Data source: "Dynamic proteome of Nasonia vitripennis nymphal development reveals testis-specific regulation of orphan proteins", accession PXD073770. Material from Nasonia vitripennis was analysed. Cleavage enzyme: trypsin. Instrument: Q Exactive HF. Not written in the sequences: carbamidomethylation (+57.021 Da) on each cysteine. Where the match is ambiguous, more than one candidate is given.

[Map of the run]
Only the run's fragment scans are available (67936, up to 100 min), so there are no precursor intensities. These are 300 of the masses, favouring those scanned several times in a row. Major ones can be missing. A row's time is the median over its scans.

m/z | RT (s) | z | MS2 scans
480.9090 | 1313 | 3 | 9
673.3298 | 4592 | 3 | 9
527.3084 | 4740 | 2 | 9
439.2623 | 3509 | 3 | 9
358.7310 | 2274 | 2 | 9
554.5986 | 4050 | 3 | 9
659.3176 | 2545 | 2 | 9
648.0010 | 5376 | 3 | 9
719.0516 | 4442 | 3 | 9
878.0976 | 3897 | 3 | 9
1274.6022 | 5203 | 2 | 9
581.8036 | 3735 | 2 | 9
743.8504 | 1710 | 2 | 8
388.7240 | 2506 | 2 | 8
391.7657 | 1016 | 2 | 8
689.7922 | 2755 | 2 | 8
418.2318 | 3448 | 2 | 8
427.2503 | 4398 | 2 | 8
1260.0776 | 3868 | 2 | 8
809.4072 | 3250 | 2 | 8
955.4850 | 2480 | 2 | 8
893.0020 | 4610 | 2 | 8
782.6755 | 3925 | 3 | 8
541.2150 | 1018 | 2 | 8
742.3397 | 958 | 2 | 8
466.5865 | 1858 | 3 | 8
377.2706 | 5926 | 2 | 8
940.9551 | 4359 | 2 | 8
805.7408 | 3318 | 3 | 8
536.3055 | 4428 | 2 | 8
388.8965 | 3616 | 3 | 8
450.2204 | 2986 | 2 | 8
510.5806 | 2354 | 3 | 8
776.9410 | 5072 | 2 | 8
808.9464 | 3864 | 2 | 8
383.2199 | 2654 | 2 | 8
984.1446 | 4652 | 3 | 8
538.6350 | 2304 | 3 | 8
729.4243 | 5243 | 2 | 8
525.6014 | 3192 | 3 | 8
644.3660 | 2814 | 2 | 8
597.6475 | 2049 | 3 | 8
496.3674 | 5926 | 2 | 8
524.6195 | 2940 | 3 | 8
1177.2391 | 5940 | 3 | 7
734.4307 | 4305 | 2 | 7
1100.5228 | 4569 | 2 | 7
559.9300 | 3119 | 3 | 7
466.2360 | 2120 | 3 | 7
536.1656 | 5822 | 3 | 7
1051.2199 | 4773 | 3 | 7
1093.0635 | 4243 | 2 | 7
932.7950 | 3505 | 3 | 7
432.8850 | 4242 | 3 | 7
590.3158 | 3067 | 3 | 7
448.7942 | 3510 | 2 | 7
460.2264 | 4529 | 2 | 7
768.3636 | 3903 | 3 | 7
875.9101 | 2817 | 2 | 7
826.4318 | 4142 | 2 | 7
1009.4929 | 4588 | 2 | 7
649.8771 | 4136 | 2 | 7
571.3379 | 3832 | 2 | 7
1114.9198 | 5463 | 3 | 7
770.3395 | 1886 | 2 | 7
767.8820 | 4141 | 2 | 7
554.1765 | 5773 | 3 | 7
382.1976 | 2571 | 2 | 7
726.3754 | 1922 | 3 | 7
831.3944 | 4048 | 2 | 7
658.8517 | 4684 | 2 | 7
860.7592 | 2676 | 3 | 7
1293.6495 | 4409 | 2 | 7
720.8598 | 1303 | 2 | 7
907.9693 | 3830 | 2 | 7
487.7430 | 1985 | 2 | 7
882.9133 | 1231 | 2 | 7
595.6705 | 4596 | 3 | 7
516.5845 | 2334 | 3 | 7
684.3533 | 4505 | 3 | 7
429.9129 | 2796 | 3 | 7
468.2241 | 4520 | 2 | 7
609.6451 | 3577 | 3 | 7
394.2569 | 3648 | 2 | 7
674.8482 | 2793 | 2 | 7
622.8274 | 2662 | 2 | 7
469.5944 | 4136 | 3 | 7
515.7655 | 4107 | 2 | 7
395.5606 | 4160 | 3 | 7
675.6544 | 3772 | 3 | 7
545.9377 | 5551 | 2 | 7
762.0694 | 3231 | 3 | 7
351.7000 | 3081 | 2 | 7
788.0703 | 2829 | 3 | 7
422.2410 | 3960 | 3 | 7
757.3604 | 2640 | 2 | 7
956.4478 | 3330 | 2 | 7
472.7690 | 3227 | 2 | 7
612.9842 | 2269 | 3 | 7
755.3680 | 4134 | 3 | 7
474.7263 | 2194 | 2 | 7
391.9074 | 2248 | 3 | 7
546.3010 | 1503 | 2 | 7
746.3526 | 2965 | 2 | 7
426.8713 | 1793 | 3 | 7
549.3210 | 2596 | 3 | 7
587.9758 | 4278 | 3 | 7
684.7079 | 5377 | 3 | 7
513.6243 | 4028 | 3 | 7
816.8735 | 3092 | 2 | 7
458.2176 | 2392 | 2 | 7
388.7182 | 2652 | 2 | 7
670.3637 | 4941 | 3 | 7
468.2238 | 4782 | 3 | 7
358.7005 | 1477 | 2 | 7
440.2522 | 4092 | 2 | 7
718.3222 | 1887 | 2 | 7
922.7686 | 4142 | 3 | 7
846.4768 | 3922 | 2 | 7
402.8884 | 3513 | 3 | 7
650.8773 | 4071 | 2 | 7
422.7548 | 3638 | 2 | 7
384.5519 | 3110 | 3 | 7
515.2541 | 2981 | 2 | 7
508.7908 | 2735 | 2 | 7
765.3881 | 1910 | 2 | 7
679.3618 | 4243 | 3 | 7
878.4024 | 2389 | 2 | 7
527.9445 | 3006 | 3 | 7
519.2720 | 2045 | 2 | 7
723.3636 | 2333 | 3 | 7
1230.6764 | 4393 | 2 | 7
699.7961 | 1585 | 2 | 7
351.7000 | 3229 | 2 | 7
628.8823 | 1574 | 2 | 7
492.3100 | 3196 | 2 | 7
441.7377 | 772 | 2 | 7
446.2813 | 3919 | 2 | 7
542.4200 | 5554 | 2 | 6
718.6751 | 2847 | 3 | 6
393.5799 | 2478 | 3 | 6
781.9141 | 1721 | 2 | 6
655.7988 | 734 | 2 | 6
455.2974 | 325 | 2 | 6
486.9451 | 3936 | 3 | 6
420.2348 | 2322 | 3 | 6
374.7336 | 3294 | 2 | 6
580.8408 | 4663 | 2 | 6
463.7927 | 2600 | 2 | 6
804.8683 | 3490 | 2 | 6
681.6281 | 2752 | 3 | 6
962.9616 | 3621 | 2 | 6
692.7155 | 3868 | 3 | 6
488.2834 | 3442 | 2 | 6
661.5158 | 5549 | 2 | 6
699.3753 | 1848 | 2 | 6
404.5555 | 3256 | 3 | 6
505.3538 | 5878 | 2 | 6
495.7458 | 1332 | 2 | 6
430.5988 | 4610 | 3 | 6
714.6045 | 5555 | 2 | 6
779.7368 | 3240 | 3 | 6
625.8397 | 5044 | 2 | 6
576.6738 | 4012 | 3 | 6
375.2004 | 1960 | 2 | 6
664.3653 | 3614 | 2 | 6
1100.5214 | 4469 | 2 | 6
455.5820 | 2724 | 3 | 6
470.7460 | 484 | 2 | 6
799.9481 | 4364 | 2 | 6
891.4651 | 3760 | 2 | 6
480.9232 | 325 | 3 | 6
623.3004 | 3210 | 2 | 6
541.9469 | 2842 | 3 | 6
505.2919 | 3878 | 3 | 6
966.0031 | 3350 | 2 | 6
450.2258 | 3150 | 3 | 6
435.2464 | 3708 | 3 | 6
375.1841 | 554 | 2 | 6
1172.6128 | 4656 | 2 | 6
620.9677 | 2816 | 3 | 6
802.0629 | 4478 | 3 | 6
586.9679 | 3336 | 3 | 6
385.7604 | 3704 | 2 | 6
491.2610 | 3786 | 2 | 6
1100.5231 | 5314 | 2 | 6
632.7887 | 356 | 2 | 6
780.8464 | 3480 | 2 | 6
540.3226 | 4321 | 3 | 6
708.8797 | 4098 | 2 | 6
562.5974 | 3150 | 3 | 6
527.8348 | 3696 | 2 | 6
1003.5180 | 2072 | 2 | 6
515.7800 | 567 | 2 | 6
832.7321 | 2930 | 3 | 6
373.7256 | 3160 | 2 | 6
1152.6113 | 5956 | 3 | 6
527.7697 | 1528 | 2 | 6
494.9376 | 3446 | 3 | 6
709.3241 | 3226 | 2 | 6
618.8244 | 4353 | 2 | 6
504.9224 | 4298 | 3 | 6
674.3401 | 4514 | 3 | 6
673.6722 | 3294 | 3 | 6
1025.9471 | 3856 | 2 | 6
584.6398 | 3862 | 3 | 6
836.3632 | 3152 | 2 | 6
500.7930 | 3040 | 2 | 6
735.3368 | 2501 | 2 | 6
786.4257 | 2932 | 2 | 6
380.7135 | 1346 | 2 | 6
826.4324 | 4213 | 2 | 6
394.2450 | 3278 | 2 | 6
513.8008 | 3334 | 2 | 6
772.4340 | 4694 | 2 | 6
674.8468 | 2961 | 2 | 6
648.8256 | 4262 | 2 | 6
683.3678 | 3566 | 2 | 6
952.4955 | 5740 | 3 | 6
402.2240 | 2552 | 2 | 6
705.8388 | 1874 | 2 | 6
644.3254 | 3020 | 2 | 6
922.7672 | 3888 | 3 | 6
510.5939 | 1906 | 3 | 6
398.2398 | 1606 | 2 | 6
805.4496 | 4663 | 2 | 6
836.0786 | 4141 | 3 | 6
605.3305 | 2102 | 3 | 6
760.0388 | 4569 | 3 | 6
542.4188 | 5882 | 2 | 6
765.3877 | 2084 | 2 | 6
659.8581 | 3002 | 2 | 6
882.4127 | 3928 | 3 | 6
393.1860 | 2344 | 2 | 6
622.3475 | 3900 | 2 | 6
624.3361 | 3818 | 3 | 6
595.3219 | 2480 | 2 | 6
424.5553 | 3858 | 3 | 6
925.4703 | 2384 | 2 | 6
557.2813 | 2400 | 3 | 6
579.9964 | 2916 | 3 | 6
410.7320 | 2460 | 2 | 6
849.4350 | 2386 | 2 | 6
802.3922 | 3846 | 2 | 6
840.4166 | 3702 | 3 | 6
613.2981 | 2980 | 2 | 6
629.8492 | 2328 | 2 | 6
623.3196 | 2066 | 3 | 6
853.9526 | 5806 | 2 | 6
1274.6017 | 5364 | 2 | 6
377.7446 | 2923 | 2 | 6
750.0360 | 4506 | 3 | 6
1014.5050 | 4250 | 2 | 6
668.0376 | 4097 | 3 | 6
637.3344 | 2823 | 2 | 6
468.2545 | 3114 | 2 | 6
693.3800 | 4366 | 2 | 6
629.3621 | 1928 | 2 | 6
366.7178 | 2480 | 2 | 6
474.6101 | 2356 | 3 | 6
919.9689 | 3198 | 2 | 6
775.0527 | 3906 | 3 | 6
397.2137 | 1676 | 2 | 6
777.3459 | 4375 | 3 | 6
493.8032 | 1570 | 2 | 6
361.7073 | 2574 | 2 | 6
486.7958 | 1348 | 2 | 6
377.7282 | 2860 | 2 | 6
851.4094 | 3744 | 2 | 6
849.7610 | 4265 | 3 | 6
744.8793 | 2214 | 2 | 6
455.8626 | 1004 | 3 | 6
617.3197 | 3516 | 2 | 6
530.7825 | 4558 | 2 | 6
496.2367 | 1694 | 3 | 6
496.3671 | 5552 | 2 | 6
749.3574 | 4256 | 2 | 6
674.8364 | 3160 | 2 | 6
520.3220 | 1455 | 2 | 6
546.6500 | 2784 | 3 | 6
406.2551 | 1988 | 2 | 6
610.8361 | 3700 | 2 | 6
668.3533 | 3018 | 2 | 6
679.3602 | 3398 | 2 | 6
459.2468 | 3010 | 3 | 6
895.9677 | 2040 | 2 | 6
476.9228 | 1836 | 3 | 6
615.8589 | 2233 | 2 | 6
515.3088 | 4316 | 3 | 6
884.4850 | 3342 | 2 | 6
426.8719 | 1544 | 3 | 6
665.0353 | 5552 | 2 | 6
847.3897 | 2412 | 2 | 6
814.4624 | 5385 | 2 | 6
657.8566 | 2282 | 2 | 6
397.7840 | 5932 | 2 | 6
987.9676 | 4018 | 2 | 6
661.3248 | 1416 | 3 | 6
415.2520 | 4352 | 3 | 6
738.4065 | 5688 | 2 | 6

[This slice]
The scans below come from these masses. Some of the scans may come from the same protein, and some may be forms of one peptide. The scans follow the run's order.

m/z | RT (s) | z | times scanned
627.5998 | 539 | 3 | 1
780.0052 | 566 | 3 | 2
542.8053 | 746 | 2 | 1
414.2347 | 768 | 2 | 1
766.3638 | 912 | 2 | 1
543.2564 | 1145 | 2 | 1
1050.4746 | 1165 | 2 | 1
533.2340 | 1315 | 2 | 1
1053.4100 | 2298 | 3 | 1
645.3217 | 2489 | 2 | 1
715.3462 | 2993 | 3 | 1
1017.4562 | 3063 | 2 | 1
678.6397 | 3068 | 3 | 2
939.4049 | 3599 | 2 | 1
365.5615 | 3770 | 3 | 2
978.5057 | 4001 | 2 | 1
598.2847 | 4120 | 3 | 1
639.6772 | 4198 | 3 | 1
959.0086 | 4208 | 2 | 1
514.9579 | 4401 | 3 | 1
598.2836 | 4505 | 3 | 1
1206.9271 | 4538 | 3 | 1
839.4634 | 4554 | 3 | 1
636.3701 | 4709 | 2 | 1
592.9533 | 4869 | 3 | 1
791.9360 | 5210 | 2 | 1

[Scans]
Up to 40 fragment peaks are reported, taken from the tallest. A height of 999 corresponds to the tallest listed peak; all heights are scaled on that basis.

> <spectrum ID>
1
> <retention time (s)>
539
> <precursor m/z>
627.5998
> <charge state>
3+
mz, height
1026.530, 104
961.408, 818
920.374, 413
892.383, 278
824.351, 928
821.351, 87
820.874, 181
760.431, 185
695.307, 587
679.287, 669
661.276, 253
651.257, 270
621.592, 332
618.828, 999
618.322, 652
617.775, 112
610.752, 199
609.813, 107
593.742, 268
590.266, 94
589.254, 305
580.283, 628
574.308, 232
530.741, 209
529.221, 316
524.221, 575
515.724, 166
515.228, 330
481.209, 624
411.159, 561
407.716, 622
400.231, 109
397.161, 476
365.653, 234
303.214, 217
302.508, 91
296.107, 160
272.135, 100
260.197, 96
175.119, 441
Marked peaks:
- 175.119: y(1)
- 580.283: y(4)
- 695.307: y(5)
- 824.351: y(6)
- 961.408: y(7)
- 481.209: y(7)^2
- 530.741: y(8)^2
- 610.752: y(9)^2
- 679.287: y(10)^2
- 589.254: y(13)^3
- 272.135: b(2)
- 524.221: b(4)
- 661.276: b(5)
- 411.159: b(6)^2
- 920.374: b(7)
- 529.221: b(8)^2
- 593.742: b(9)^2
- 651.257: b(10)^2
- 892.383: a(7)
- 621.592: precursor-18^3
Best candidate: DRHDHCVHEDYNQR
Conf.: firm
Competing matches: nothing close

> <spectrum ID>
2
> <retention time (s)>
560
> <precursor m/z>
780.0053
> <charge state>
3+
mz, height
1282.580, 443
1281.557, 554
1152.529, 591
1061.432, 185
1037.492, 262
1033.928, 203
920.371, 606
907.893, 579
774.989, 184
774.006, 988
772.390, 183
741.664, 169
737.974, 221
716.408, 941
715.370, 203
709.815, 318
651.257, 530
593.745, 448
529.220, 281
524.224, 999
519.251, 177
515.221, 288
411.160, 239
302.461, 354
Compared with scan 1, this peptide measures about 457.22 Da heavier. Recurring here: that scan's b(4), b(6)^2, b(7), b(8)^2, b(9)^2 and b(10)^2. Moved by the same mass, divided by the ion's charge: that scan's y(4) to 1037.492 (y(8) here), y(5) to 1152.529 (y(9) here), y(6) to 1281.557 (y(10) here), y(7)^2 to 709.815 (y(11)^2 here), y(10)^2 to 907.893 (y(14)^2 here).
Marked peaks:
- 1037.492: y(8)
- 519.251: y(8)^2
- 1152.529: y(9)
- 1281.557: y(10)
- 709.815: y(11)^2
- 907.893: y(14)^2
- 1033.928: y(16)^2
- 741.664: y(17)^3
- 524.224: b(4)
- 411.160: b(6)^2
- 920.371: b(7)
- 529.220: b(8)^2
- 593.745: b(9)^2
- 651.257: b(10)^2
- 774.006: precursor-18^3
Best candidate: DRHDHCVHEDYNQREEAK
Conf.: good
Competing matches: nothing close

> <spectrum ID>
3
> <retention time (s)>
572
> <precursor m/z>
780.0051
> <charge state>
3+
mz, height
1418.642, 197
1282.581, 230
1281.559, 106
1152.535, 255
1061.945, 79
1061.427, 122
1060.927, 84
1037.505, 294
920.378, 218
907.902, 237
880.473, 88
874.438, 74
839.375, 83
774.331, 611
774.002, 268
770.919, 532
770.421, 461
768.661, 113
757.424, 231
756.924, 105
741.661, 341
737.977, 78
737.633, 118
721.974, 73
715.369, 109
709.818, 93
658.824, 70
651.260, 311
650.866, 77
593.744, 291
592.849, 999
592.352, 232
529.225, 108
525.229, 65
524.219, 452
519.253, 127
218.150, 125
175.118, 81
Same precursor as scan 2 and at about the same time. The peaks in common include that scan's b(10)^2, y(8), y(8)^2, y(9), y(10), y(11)^2, y(14)^2 and y(17)^3.
Marked peaks:
- 218.150: y(2)
- 874.438: y(7)
- 1037.505: y(8)
- 519.253: y(8)^2
- 1152.535: y(9)
- 1281.559: y(10)
- 1418.642: y(11)
- 709.818: y(11)^2
- 839.375: y(13)^2
- 907.902: y(14)^2
- 741.661: y(17)^3
- 524.219: b(4)
- 920.378: b(7)
- 529.225: b(8)^2
- 593.744: b(9)^2
- 651.260: b(10)^2
- 1060.927: b(16)^2
- 774.002: precursor-18^3
- 774.331: precursor-17^3
- 1061.427: b(16)^2 iso1
Best candidate: DRHDHCVHEDYNQREEAK
Conf.: good
Competing matches: nothing close

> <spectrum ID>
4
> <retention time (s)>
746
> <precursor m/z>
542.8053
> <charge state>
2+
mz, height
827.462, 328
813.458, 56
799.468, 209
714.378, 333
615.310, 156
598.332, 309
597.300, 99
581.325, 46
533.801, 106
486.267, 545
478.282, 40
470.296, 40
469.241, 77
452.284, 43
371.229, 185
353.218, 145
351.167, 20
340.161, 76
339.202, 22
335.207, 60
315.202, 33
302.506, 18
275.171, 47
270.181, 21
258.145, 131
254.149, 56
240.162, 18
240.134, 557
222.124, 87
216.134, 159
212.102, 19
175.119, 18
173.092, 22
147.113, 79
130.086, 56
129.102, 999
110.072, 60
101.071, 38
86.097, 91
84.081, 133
Marked peaks:
- 147.113: y(1)
- 275.171: y(2)
- 486.267: y(4)
- 615.310: y(5)
- 714.378: y(6)
- 827.462: y(7)
- 478.282: y(8)^2
- 258.145: b(2)
- 371.229: b(3)
- 470.296: b(4)
- 129.102: y(1)-18
- 130.086: y(1)-17
- 469.241: y(4)-17
- 597.300: y(5)-18
- 240.134: b(2)-18
- 353.218: b(3)-18
- 452.284: b(4)-18
- 581.325: b(5)-18
- 533.801: precursor-18^2
- 212.102: int(PN)
- 340.161: int(PNQ)
- 84.081: immonium K-17
- 86.097: immonium L/I
- 101.071: immonium Q
Best candidate: EKIVEPNQK
Conf.: firm
Competing matches: nothing close

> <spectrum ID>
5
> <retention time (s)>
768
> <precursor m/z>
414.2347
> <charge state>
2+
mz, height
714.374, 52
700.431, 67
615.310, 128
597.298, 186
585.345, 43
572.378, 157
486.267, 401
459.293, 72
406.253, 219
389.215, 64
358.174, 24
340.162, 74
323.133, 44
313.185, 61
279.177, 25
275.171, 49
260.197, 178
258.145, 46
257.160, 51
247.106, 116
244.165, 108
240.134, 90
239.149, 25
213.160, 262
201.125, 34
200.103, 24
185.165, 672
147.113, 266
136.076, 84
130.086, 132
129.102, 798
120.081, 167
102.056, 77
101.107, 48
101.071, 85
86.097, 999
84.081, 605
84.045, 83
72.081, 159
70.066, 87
Against scan 4, this peptide measures about 257.14 Da lighter. Recurring here: that scan's y(1), y(2), y(4), y(5) and y(6). Shifted by that mass: scan 4's b(4) to 213.160 (b(2) here).
Marked peaks:
- 147.113: y(1)
- 275.171: y(2)
- 389.215: y(3)
- 486.267: y(4)
- 615.310: y(5)
- 714.374: y(6)
- 213.160: b(2)
- 129.102: y(1)-18
- 130.086: y(1)-17
- 257.160: y(2)-18
- 258.145: y(2)-17
- 597.298: y(5)-18
- 185.165: a(2)
- 340.162: int(PNQ)
- 70.066: immonium P
- 72.081: immonium V
- 84.045: immonium E-18
- 84.081: immonium K-17
- 86.097: immonium L/I
- 101.071: immonium Q
- 101.107: immonium K
- 102.056: immonium E
Best candidate: IVEPNQK
Conf.: firm
Competing matches: nothing close

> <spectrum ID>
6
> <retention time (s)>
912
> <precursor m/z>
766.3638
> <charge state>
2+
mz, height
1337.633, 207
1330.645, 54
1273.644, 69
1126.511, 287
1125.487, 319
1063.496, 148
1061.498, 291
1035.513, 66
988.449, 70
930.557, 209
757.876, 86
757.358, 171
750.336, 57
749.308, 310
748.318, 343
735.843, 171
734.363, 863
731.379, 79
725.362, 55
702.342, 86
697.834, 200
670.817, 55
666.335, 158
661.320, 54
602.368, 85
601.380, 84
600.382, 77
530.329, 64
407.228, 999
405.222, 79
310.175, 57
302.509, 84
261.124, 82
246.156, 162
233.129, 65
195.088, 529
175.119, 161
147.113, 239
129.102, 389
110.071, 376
Marked peaks:
- 147.113: y(1)
- 310.175: y(2)
- 407.228: y(3)
- 1337.633: y(12)
- 697.834: y(13)^2
- 195.088: b(2)
- 405.222: b(4)
- 1125.487: b(11)
- 129.102: y(1)-18
- 1063.496: y(10)-64
- 1273.644: y(12)-64
- 1061.498: b(11)-64
- 734.363: precursor-64^2
- 757.358: precursor-18^2
- 233.129: int(PY-28)
- 261.124: int(PY)
- 110.071: immonium H
Best candidate: HGPIGSGM[Oxidation]KEDPYK
Conf.: good
Competing matches: nothing close

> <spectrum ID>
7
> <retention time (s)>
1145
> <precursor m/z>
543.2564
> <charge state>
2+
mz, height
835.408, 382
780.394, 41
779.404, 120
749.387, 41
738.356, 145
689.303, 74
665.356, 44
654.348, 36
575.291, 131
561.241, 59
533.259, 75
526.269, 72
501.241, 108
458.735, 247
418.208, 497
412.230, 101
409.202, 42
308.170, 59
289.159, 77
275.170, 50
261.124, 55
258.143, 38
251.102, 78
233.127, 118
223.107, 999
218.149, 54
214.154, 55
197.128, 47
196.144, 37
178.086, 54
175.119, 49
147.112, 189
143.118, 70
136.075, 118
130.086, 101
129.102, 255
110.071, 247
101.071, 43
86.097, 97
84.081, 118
Marked peaks:
- 147.112: y(1)
- 275.170: y(2)
- 412.230: y(3)
- 575.291: y(4)
- 738.356: y(5)
- 835.408: y(6)
- 418.208: y(6)^2
- 251.102: b(2)
- 129.102: y(1)-18
- 130.086: y(1)-17
- 258.143: y(2)-17
- 223.107: a(2)
- 233.127: int(YP-28)
- 261.124: int(YP)
- 561.241: int(PYYH)
- 689.303: int(PYYHQ)
- 84.081: immonium K-17
- 101.071: immonium Q
- 110.071: immonium H
- 136.075: immonium Y
Best candidate: SYPYYHQK
Conf.: firm
Competing matches: nothing close

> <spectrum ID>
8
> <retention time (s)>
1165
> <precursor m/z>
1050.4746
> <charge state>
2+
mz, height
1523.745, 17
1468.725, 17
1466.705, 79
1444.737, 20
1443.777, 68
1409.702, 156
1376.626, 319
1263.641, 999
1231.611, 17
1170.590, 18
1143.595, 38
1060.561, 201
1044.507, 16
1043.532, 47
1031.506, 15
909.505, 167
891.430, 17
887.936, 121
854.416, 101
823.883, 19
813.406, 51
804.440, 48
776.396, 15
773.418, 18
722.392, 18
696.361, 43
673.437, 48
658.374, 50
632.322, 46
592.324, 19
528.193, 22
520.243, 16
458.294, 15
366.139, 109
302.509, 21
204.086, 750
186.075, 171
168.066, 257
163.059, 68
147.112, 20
Marked peaks: none
Best candidate: no confident match

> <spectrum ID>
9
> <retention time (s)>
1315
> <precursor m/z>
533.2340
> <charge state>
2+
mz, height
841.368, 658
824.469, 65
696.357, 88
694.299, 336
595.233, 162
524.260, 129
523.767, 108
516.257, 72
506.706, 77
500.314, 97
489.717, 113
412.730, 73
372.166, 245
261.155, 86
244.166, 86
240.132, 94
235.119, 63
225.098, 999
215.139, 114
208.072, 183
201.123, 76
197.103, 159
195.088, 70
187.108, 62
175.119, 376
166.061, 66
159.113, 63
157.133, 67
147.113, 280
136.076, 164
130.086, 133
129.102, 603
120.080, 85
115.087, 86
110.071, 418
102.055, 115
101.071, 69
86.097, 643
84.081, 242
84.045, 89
Marked peaks:
- 175.119: y(1)
- 595.233: y(4)
- 694.299: y(5)
- 841.368: y(6)
- 489.717: y(7)^2
- 225.098: b(2)
- 372.166: b(3)
- 197.103: a(2)
- 84.045: immonium E-18
- 102.055: immonium E
- 110.071: immonium H
- 120.080: immonium F
Best candidate: SHFVMCER
Conf.: firm
Competing matches: nothing close

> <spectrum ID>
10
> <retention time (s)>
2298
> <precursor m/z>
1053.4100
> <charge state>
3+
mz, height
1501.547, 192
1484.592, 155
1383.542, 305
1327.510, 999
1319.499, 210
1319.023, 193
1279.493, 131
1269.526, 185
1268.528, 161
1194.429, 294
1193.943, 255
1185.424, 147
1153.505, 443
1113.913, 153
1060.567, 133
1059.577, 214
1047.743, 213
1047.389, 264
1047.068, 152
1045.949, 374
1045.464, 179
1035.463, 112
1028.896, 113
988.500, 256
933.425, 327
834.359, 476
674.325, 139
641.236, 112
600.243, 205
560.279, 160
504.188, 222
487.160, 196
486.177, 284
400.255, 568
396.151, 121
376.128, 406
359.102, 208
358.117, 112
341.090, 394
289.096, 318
Marked peaks: none
Best candidate: not identified

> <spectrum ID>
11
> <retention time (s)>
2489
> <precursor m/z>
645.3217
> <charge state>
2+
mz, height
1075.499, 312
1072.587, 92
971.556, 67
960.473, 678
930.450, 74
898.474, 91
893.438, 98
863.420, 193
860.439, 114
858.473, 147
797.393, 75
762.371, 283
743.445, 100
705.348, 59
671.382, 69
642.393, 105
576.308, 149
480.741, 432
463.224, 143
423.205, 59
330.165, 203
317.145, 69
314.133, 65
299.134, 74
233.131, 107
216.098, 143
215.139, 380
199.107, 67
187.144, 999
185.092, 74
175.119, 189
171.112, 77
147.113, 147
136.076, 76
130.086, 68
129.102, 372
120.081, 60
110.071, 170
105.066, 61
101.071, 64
Marked peaks:
- 175.119: y(1)
- 463.224: y(4)
- 576.308: y(5)
- 705.348: y(6)
- 762.371: y(7)
- 863.420: y(8)
- 960.473: y(9)
- 480.741: y(9)^2
- 1075.499: y(10)
- 215.139: b(2)
- 330.165: b(3)
- 423.205: y(8)-18^2
- 187.144: a(2)
- 171.112: int(PT-28)
- 199.107: int(PT)
- 314.133: int(DPT)
Best candidate: TLDPTGELSNSR
Conf.: firm
Competing matches: nothing close

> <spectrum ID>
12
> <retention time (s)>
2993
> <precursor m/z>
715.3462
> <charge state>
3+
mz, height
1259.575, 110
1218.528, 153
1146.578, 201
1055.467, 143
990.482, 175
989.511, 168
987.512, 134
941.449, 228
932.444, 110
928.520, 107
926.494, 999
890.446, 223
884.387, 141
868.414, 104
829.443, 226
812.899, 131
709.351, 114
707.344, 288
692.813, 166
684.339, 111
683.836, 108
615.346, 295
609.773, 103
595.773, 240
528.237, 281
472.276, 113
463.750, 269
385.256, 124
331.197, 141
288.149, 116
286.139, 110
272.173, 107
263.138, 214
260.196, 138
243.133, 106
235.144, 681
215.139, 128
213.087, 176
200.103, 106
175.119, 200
Marked peaks:
- 175.119: y(1)
- 272.173: y(2)
- 385.256: y(3)
- 615.346: y(5)
- 829.443: y(7)
- 926.494: y(8)
- 463.750: y(8)^2
- 1146.578: y(10)
- 812.899: y(14)^2
- 941.449: y(16)^2
- 263.138: b(2)
- 1055.467: b(9)
- 528.237: b(9)^2
- 1218.528: b(10)
- 609.773: b(10)^2
- 868.414: y(15)-17^2
- 932.444: y(16)-18^2
- 235.144: a(2)
- 213.087: int(PD)
- 215.139: int(EL-28)
- 243.133: int(EL)
Best candidate: YVEQHFGHGYPDVTELPR
Conf.: firm
Competing matches: nothing close
Likely interfering peptide: AVDFICDHPDIK, charge 2, m/z 715.34; its peaks: y(2) 260.196, b(3) 286.139, y(4) 472.276, y(7) 884.387, y(10) 1259.575

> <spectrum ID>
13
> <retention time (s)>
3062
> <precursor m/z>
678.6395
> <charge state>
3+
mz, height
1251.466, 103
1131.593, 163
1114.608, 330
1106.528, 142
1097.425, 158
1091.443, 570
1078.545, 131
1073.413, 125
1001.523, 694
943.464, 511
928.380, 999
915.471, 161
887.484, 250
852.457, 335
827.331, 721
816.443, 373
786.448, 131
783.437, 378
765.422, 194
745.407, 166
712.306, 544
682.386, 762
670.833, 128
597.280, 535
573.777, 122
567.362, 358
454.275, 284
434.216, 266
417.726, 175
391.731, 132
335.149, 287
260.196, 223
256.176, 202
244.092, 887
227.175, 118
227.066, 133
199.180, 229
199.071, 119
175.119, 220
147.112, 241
Marked peaks:
- 175.119: y(1)
- 335.149: y(2)
- 434.216: y(3)
- 597.280: y(4)
- 712.306: y(5)
- 827.331: y(6)
- 928.380: y(7)
- 1091.443: y(8)
- 1251.466: y(9)
- 256.176: b(2)
- 454.275: b(4)
- 567.362: b(5)
- 682.386: b(6)
- 783.437: b(7)
- 943.464: b(8)
- 1106.528: b(9)
- 765.422: b(7)-18
- 915.471: a(8)
Best candidate: RVPTIDTCYTDDYVCR
Conf.: firm
Competing matches: nothing close
Likely interfering peptide: DQINAAQDELIK, charge 2, m/z 679.35; its peaks: y(1) 147.112, b(2) 244.092, y(2) 260.196, y(6) 745.407, y(7) 816.443, y(8) 887.484, y(9) 1001.523, y(10) 1114.608

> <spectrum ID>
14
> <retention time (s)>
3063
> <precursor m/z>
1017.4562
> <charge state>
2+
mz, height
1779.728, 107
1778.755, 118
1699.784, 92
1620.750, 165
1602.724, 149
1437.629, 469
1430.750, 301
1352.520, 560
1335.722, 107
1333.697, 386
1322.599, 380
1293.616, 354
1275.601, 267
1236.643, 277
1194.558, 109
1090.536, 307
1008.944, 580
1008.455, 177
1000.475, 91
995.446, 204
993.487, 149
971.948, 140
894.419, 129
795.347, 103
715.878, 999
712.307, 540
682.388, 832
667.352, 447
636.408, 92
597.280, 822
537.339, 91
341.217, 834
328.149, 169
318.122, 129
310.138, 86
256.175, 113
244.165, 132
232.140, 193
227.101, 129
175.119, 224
Same neutral mass as scan 13, at another charge and at about the same time. Shared peaks include that scan's b(2), b(6), y(1), y(4) and y(5).
Marked peaks:
- 175.119: y(1)
- 597.280: y(4)
- 712.307: y(5)
- 1352.520: y(10)
- 256.175: b(2)
- 682.388: b(6)
- 1322.599: b(11)
- 1437.629: b(12)
- 318.122: y(2)-17
- 1008.455: precursor-18^2
- 1008.944: precursor-17^2
Best candidate: RVPTIDTCYTDDYVCR
Conf.: good
Competing matches: nothing close
Likely interfering peptide: TSSSTSLEADKSVPETPPPAETSDVPVPPK, charge 3, m/z 1017.51; its peaks: y(2) 244.165, y(3) 341.217, y(5) 537.339, y(6) 636.408, y(12) 1236.643, b(13) 1293.616, y(13) 1333.697, y(14) 1430.750, b(16) 1620.750

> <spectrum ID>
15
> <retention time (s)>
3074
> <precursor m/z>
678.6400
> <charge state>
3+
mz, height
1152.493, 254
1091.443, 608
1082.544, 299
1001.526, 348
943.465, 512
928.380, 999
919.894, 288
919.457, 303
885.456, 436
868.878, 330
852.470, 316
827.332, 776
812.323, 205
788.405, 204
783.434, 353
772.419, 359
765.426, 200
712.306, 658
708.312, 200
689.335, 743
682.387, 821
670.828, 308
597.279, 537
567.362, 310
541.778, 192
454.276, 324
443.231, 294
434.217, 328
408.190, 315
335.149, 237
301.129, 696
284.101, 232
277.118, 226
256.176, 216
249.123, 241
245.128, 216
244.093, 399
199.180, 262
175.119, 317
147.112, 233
Same neutral mass as scan 14, in a different charge state and at about the same time. The peaks in common include that scan's b(2), b(6), y(1), y(4) and y(5).
Marked peaks:
- 175.119: y(1)
- 335.149: y(2)
- 434.217: y(3)
- 597.279: y(4)
- 712.306: y(5)
- 827.332: y(6)
- 928.380: y(7)
- 1091.443: y(8)
- 256.176: b(2)
- 454.276: b(4)
- 567.362: b(5)
- 682.387: b(6)
- 783.434: b(7)
- 943.465: b(8)
- 765.426: b(7)-18
Best candidate: RVPTIDTCYTDDYVCR
Conf.: firm
Competing matches: nothing close

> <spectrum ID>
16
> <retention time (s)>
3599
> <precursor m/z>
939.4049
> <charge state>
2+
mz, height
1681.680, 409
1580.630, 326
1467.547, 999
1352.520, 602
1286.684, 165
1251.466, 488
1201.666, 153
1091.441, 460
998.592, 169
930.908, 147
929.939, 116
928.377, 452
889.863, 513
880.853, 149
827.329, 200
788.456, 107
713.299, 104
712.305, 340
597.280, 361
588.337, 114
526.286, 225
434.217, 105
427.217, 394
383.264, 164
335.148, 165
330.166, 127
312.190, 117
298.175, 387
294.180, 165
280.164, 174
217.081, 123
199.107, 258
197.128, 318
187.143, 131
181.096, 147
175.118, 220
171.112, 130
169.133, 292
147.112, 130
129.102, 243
Compared with scan 13, the neutral mass is about 156.10 Da lighter. Recurring here: scan 13's y(2), y(3), y(4), y(5), y(6), y(7), y(8) and y(9). Shifted by that mass: scan 13's b(4) to 298.175 (b(3) here), b(6) to 526.286 (b(5) here).
Marked peaks:
- 175.118: y(1)
- 335.148: y(2)
- 434.217: y(3)
- 597.280: y(4)
- 712.305: y(5)
- 827.329: y(6)
- 928.377: y(7)
- 1091.441: y(8)
- 1251.466: y(9)
- 1352.520: y(10)
- 1467.547: y(11)
- 1580.630: y(12)
- 1681.680: y(13)
- 889.863: y(14)^2
- 197.128: b(2)
- 298.175: b(3)
- 526.286: b(5)
- 280.164: b(3)-18
- 169.133: a(2)
- 171.112: int(PT-28)
- 181.096: int(PT-18)
- 199.107: int(PT)
- 217.081: int(DT)
- 294.180: int(PTI-18)
- 312.190: int(PTI)
- 330.166: int(TID)
- 427.217: int(PTID)
Best candidate: VPTIDTCYTDDYVCR
Conf.: firm
Competing matches: nothing close

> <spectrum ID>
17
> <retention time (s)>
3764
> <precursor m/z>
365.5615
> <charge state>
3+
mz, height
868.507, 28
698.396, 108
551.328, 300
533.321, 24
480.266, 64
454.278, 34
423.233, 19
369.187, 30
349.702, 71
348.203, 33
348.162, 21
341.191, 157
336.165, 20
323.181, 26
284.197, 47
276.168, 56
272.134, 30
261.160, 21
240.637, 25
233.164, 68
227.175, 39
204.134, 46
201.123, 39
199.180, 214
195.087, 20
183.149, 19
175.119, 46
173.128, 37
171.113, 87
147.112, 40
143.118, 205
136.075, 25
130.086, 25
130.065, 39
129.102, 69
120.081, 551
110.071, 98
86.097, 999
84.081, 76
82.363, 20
Marked peaks:
- 147.112: y(1)
- 204.134: y(2)
- 341.191: y(3)
- 454.278: y(4)
- 551.328: y(5)
- 276.168: y(5)^2
- 698.396: y(6)
- 349.702: y(6)^2
- 868.507: y(8)
- 227.175: b(2)
- 284.197: b(3)
- 129.102: y(1)-18
- 130.086: y(1)-17
- 323.181: y(3)-18
- 199.180: a(2)
- 143.118: int(LG-28)
- 171.113: int(LG)
- 195.087: int(HG)
- 233.164: int(LF-28)
- 261.160: int(LF)
- 348.203: int(PLH)
- 84.081: immonium K-17
- 86.097: immonium L/I
- 110.071: immonium H
- 120.081: immonium F
Best candidate: ILGLFPLHGK
Conf.: firm
Competing matches: nothing close

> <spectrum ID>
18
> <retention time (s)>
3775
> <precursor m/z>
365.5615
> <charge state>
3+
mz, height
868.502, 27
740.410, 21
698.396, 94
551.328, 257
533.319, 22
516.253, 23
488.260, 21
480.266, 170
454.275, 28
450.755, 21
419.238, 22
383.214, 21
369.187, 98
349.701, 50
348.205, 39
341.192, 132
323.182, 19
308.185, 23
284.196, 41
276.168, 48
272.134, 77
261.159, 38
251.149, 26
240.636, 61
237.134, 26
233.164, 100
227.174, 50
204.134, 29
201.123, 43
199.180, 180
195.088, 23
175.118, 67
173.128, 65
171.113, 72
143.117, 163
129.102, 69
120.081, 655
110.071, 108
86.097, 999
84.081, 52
Same precursor as scan 17 and at about the same time. Shared peaks include that scan's y(2), y(3), y(4), y(5), y(5)^2, y(6), y(6)^2 and y(8).
Marked peaks:
- 204.134: y(2)
- 341.192: y(3)
- 454.275: y(4)
- 551.328: y(5)
- 276.168: y(5)^2
- 698.396: y(6)
- 349.701: y(6)^2
- 868.502: y(8)
- 227.174: b(2)
- 284.196: b(3)
- 129.102: y(1)-18
- 323.182: y(3)-18
- 199.180: a(2)
- 143.117: int(LG-28)
- 171.113: int(LG)
- 195.088: int(HG)
- 233.164: int(LF-28)
- 251.149: int(LH)
- 261.159: int(LF)
- 348.205: int(PLH)
- 84.081: immonium K-17
- 86.097: immonium L/I
- 110.071: immonium H
- 120.081: immonium F
Best candidate: ILGLFPLHGK
Conf.: firm
Competing matches: nothing close

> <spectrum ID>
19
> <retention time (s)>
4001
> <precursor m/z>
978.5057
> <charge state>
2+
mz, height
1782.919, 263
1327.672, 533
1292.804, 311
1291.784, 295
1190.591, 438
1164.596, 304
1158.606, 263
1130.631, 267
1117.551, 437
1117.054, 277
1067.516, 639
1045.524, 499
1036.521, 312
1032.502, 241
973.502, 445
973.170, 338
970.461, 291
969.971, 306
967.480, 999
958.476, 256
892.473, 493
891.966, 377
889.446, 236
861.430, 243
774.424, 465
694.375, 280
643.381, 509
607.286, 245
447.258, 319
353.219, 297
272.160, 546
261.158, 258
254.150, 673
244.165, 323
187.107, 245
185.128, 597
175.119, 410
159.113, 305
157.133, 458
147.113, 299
Marked peaks: none
Best candidate: unknown

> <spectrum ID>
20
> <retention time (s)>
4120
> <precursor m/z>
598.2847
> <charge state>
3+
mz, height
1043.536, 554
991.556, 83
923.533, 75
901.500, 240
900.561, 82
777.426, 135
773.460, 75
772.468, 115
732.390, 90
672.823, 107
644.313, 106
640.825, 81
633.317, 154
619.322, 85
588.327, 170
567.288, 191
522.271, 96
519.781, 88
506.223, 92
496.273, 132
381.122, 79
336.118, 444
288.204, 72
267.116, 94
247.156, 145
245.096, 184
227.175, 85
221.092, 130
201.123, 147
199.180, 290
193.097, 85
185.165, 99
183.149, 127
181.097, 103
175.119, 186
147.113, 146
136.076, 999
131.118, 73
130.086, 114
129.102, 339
Marked peaks:
- 147.113: y(1)
- 633.317: y(5)
- 732.390: y(6)
- 1043.536: y(9)
- 522.271: y(9)^2
- 644.313: y(11)^2
- 672.823: y(12)^2
- 221.092: b(2)
- 336.118: b(3)
- 506.223: b(5)
- 129.102: y(1)-18
- 130.086: y(1)-17
- 640.825: y(12)-64^2
- 193.097: a(2)
- 245.096: int(PM[Oxidation])
- 619.322: int(PDVVHA)
- 136.076: immonium Y
Best candidate: YGDLGPM[Oxidation]PDVVHAFMK
Conf.: firm
Competing matches: nothing close

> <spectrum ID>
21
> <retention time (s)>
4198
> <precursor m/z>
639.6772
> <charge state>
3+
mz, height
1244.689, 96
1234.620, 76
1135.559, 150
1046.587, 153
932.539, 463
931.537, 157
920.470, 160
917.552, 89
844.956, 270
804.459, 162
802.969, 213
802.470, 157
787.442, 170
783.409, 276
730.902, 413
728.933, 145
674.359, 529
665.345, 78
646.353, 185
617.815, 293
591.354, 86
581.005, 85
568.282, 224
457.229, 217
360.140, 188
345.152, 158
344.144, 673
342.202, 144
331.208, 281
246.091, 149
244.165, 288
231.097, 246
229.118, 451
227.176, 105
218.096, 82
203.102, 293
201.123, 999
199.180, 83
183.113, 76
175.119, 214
Marked peaks:
- 175.119: y(1)
- 331.208: y(3)
- 646.353: y(6)
- 783.409: y(7)
- 920.470: y(8)
- 1135.559: y(10)
- 568.282: y(10)^2
- 1234.620: y(11)
- 617.815: y(11)^2
- 674.359: y(12)^2
- 730.902: y(13)^2
- 787.442: y(14)^2
- 844.956: y(15)^2
- 229.118: b(2)
- 344.144: b(3)
- 457.229: b(4)
- 201.123: a(2)
- 199.180: int(LL-28)
- 227.176: int(LL)
- 342.202: int(LDL)
Best candidate: DLDLLLVNTHHSLDGVR
Conf.: firm
Competing matches: nothing close

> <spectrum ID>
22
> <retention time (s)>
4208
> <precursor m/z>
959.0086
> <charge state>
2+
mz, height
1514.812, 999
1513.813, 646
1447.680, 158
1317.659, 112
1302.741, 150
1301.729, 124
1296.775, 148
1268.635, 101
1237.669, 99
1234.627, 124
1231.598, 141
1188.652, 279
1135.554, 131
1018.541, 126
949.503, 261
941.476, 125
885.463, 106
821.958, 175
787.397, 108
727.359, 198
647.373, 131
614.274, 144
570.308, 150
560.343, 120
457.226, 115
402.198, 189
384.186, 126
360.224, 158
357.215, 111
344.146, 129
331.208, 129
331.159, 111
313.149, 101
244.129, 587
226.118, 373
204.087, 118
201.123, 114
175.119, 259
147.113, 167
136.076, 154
Same neutral mass as scan 21, in a different charge state and at about the same time. The peaks in common include scan 21's b(3), b(4), y(1), y(3), y(10) and y(11).
Marked peaks:
- 175.119: y(1)
- 331.208: y(3)
- 1135.554: y(10)
- 1234.627: y(11)
- 344.146: b(3)
- 457.226: b(4)
- 570.308: b(5)
- 201.123: a(2)
Best candidate: DLDLLLVNTHHSLDGVR
Conf.: good
Competing matches: nothing close
Likely interfering peptide: ASDKPDLGLEELSSLNVK, charge 2, m/z 958.01; its peaks: y(1) 147.113, y(3) 360.224, b(4) 402.198, y(5) 560.343, b(6) 614.274, y(6) 647.373, b(7) 727.359, y(9) 1018.541, y(11) 1188.652, b(12) 1268.635, y(12) 1301.729, y(14) 1513.813

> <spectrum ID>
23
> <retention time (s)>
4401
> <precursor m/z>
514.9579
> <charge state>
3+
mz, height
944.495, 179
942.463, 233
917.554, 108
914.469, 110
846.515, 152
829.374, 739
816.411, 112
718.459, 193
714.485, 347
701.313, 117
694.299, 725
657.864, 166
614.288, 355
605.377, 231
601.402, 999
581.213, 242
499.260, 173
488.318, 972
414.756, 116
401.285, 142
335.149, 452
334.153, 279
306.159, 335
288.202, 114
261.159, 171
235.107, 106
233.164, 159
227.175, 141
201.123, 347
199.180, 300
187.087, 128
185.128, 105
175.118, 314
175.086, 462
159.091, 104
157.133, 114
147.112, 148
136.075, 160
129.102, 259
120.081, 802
Marked peaks:
- 175.118: y(1)
- 288.202: y(2)
- 401.285: y(3)
- 488.318: y(4)
- 601.402: y(5)
- 714.485: y(6)
- 499.260: b(4)
- 614.288: b(5)
- 701.313: b(6)
- 829.374: b(7)
- 942.463: b(8)
- 914.469: a(8)
Best candidate: DRQVDSQILSILR
Conf.: firm
Competing matches: nothing close

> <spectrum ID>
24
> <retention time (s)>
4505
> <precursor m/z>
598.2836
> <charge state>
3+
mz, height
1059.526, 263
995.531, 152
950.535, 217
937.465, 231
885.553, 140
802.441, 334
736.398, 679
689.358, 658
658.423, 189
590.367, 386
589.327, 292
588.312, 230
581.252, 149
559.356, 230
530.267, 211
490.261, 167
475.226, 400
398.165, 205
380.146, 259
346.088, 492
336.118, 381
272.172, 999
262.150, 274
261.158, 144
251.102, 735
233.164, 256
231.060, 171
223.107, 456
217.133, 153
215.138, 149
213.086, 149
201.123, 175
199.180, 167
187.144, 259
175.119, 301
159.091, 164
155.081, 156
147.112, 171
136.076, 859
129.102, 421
Marked peaks:
- 147.112: y(1)
- 1059.526: y(9)
- 530.267: y(9)^2
- 336.118: b(3)
- 129.102: y(1)-18
- 995.531: y(9)-64
- 136.076: immonium Y
Best candidate: YGDLGPMPDVVHAFM[Oxidation]K
Conf.: tentative
Competing matches: nothing close

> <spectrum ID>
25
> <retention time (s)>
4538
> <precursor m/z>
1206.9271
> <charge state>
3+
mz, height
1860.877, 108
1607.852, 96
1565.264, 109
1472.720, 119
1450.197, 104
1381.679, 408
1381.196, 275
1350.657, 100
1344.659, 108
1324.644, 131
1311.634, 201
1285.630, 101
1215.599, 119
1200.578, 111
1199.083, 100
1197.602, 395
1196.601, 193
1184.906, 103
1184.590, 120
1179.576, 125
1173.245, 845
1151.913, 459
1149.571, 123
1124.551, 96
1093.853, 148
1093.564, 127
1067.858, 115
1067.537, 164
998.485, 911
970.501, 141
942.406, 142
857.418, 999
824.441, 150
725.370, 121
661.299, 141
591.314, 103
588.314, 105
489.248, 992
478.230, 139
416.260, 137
Marked peaks: none
Best candidate: unidentified

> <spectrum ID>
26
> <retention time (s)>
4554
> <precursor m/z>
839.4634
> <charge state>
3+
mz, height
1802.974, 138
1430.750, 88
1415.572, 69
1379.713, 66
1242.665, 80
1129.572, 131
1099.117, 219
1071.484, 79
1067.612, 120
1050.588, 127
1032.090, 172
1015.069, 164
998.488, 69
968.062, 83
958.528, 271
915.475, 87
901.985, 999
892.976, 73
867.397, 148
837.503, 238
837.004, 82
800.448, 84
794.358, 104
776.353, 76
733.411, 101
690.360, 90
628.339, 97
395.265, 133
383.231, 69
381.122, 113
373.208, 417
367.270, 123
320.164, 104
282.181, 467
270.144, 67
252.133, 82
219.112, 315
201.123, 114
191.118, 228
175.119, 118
Marked peaks:
- 373.208: y(3)
- 800.448: y(7)
- 915.475: y(8)
- 1129.572: y(10)
- 1242.665: y(11)
- 1379.713: y(12)
- 690.360: y(12)^2
- 1802.974: y(17)
- 901.985: y(17)^2
- 958.528: y(18)^2
- 1015.069: y(19)^2
- 1050.588: y(20)^2
- 1099.117: y(21)^2
- 219.112: b(2)
- 892.976: y(17)-18^2
- 191.118: a(2)
- 252.133: int(TPA-18)
- 270.144: int(TPA)
- 282.181: int(PAI)
- 383.231: int(TPAI)
- 395.265: int(PAII)
Best candidate: AFTPAIIPVGGLHIVDDGEKLPEK
Conf.: firm
Competing matches: nothing close

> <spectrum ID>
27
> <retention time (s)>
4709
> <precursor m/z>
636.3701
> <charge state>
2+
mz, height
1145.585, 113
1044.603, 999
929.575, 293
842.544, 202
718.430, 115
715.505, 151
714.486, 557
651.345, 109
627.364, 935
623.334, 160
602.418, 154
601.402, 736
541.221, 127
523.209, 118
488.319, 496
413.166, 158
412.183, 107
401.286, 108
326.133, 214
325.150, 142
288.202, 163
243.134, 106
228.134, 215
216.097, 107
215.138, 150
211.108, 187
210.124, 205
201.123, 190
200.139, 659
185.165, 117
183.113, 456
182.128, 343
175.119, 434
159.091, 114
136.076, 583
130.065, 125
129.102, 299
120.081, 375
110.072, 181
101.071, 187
Against scan 23, this peptide measures about 271.13 Da lighter. Shared peaks include scan 23's y(1), y(2), y(3), y(4), y(5) and y(6). Shifted by that mass: scan 23's b(4) to 228.134 (b(2) here).
Marked peaks:
- 175.119: y(1)
- 288.202: y(2)
- 401.286: y(3)
- 488.319: y(4)
- 601.402: y(5)
- 714.486: y(6)
- 842.544: y(7)
- 929.575: y(8)
- 1044.603: y(9)
- 228.134: b(2)
- 210.124: b(2)-18
- 211.108: b(2)-17
- 325.150: b(3)-18
- 326.133: b(3)-17
- 412.183: b(4)-18
- 413.166: b(4)-17
- 541.221: b(5)-17
- 101.071: a(1)
- 200.139: a(2)
- 627.364: precursor-18^2
- 183.113: int(LS-18)
- 201.123: int(LS)
- 216.097: int(SQ)
Best candidate: QVDSQILSILR
Conf.: firm
Competing matches: nothing close

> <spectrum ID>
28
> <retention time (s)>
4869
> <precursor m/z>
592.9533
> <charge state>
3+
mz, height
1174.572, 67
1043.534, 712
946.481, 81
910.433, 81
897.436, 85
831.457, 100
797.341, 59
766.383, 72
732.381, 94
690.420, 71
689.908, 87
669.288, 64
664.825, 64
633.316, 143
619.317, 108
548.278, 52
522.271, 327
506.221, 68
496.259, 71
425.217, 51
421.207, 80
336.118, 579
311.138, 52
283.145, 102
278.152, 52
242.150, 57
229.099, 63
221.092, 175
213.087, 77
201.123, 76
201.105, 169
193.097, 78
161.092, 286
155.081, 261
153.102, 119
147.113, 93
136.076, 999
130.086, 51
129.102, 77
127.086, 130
Against scan 20, the neutral mass is about 15.99 Da lighter. The peaks in common include scan 20's b(2), b(3), b(5), y(1), y(5), y(6), y(9) and y(9)^2. Shifted by that mass, divided by the ion's charge: that scan's y(12)^2 to 664.825.
Marked peaks:
- 147.113: y(1)
- 278.152: y(2)
- 425.217: y(3)
- 496.259: y(4)
- 633.316: y(5)
- 732.381: y(6)
- 831.457: y(7)
- 946.481: y(8)
- 1043.534: y(9)
- 522.271: y(9)^2
- 1174.572: y(10)
- 664.825: y(12)^2
- 221.092: b(2)
- 336.118: b(3)
- 506.221: b(5)
- 129.102: y(1)-18
- 130.086: y(1)-17
- 193.097: a(2)
- 127.086: int(GP-28)
- 155.081: int(GP)
- 201.105: int(PM-28)
- 213.087: int(PD)
- 229.099: int(PM)
- 548.278: int(PDVVH)
- 619.317: int(PDVVHA)
- 136.076: immonium Y
Best candidate: YGDLGPMPDVVHAFMK
Conf.: firm
Competing matches: nothing close

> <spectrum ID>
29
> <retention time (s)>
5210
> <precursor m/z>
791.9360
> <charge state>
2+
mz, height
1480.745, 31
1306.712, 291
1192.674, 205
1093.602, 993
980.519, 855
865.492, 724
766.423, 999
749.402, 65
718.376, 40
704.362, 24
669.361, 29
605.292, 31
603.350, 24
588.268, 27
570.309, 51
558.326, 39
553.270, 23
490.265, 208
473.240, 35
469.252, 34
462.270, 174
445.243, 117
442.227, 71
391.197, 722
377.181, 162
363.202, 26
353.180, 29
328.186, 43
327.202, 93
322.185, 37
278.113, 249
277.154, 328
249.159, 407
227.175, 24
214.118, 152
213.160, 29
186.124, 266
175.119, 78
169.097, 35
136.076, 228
Marked peaks:
- 175.119: y(1)
- 322.185: y(2)
- 469.252: y(3)
- 766.423: y(6)
- 865.492: y(7)
- 980.519: y(8)
- 1093.602: y(9)
- 1192.674: y(10)
- 1306.712: y(11)
- 277.154: b(2)
- 391.197: b(3)
- 490.265: b(4)
- 603.350: b(5)
- 718.376: b(6)
- 553.270: y(4)-17
- 749.402: y(6)-17
- 473.240: b(4)-17
- 249.159: a(2)
- 363.202: a(3)
- 462.270: a(4)
- 186.124: int(NV-28)
- 213.160: int(VL)
- 214.118: int(NV)
- 278.113: int(YN)
- 327.202: int(NVL)
- 328.186: int(VLD)
- 377.181: int(YNV)
- 442.227: int(NVLD)
- 445.243: int(PVTF)
- 136.076: immonium Y
Best candidate: IYNVLDVPVTFFR
Conf.: firm
Competing matches: nothing close

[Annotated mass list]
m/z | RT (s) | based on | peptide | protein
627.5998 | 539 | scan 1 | DRHDHCVHEDYNQR | NADH dehydrogenase [ubiquinone] 1 beta subcomplex subunit 10 (A0A7M6UDI7)
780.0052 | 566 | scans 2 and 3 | DRHDHCVHEDYNQREEAK | NADH dehydrogenase [ubiquinone] 1 beta subcomplex subunit 10 (A0A7M6UDI7)
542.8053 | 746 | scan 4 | EKIVEPNQK | NADH dehydrogenase [ubiquinone] 1 beta subcomplex subunit 10 (A0A7M6UDI7)
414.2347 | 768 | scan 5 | IVEPNQK | NADH dehydrogenase [ubiquinone] 1 beta subcomplex subunit 10 (A0A7M6UDI7)
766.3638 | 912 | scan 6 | HGPIGSGM[Oxidation]KEDPYK | NADH dehydrogenase [ubiquinone] 1 beta subcomplex subunit 10 (A0A7M6UDI7)
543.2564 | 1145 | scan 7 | SYPYYHQK | NADH dehydrogenase [ubiquinone] 1 beta subcomplex subunit 10 (A0A7M6UDI7)
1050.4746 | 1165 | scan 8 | not assigned | -
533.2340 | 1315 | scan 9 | SHFVMCER | UDP-glucuronosyltransferase (A0A7M7LM00)
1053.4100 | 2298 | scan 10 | not assigned | -
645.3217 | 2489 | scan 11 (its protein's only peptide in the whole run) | TLDPTGELSNSR | Uncharacterized protein (A0A7M7PWU4) (rests on one peptide)
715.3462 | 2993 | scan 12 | YVEQHFGHGYPDVTELPR | UDP-glucuronosyltransferase (A0A7M7LM00)
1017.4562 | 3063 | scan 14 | RVPTIDTCYTDDYVCR | NADH dehydrogenase [ubiquinone] 1 beta subcomplex subunit 10 (A0A7M6UDI7)
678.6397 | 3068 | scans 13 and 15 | RVPTIDTCYTDDYVCR | NADH dehydrogenase [ubiquinone] 1 beta subcomplex subunit 10 (A0A7M6UDI7)
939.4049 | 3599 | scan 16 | VPTIDTCYTDDYVCR | NADH dehydrogenase [ubiquinone] 1 beta subcomplex subunit 10 (A0A7M6UDI7)
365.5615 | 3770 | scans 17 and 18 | ILGLFPLHGK | UDP-glucuronosyltransferase (A0A7M7LM00)
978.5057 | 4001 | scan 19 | not assigned | -
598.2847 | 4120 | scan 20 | YGDLGPM[Oxidation]PDVVHAFMK | NADH dehydrogenase [ubiquinone] 1 beta subcomplex subunit 10 (A0A7M6UDI7)
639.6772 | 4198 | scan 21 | DLDLLLVNTHHSLDGVR | UDP-glucuronosyltransferase (A0A7M7LM00)
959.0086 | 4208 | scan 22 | DLDLLLVNTHHSLDGVR | UDP-glucuronosyltransferase (A0A7M7LM00)
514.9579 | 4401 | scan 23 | DRQVDSQILSILR | NADH dehydrogenase [ubiquinone] 1 beta subcomplex subunit 10 (A0A7M6UDI7)
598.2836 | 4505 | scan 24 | YGDLGPMPDVVHAFM[Oxidation]K (uncertain) | NADH dehydrogenase [ubiquinone] 1 beta subcomplex subunit 10 (A0A7M6UDI7), if the peptide is right
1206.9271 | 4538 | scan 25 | not assigned | -
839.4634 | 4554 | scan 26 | AFTPAIIPVGGLHIVDDGEKLPEK | UDP-glucuronosyltransferase (A0A7M7LM00)
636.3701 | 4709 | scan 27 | QVDSQILSILR | NADH dehydrogenase [ubiquinone] 1 beta subcomplex subunit 10 (A0A7M6UDI7)
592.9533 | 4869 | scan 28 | YGDLGPMPDVVHAFMK | NADH dehydrogenase [ubiquinone] 1 beta subcomplex subunit 10 (A0A7M6UDI7)
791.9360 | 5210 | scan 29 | IYNVLDVPVTFFR | NADH dehydrogenase [ubiquinone] 1 beta subcomplex subunit 10 (A0A7M6UDI7)

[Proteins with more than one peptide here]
- Scans 1, 2, 3, 4, 5, 6, 7, 13, 14, 15, 16, 20, 23, 27, 28 and 29: 12 peptides of NADH dehydrogenase [ubiquinone] 1 beta subcomplex subunit 10 (100115781, A0A7M6UDI7). These scans cover residues 17-46, 49-64, 74-104, 123-138 and 149-162 of its 167 residues. Scan 24 may belong here too.
- Scans 9, 12, 17, 18, 21, 22 and 26: 5 peptides of UDP-glucuronosyltransferase (A0A7M7LM00). These scans cover residues 27-44 and 222-280 of its 529 residues.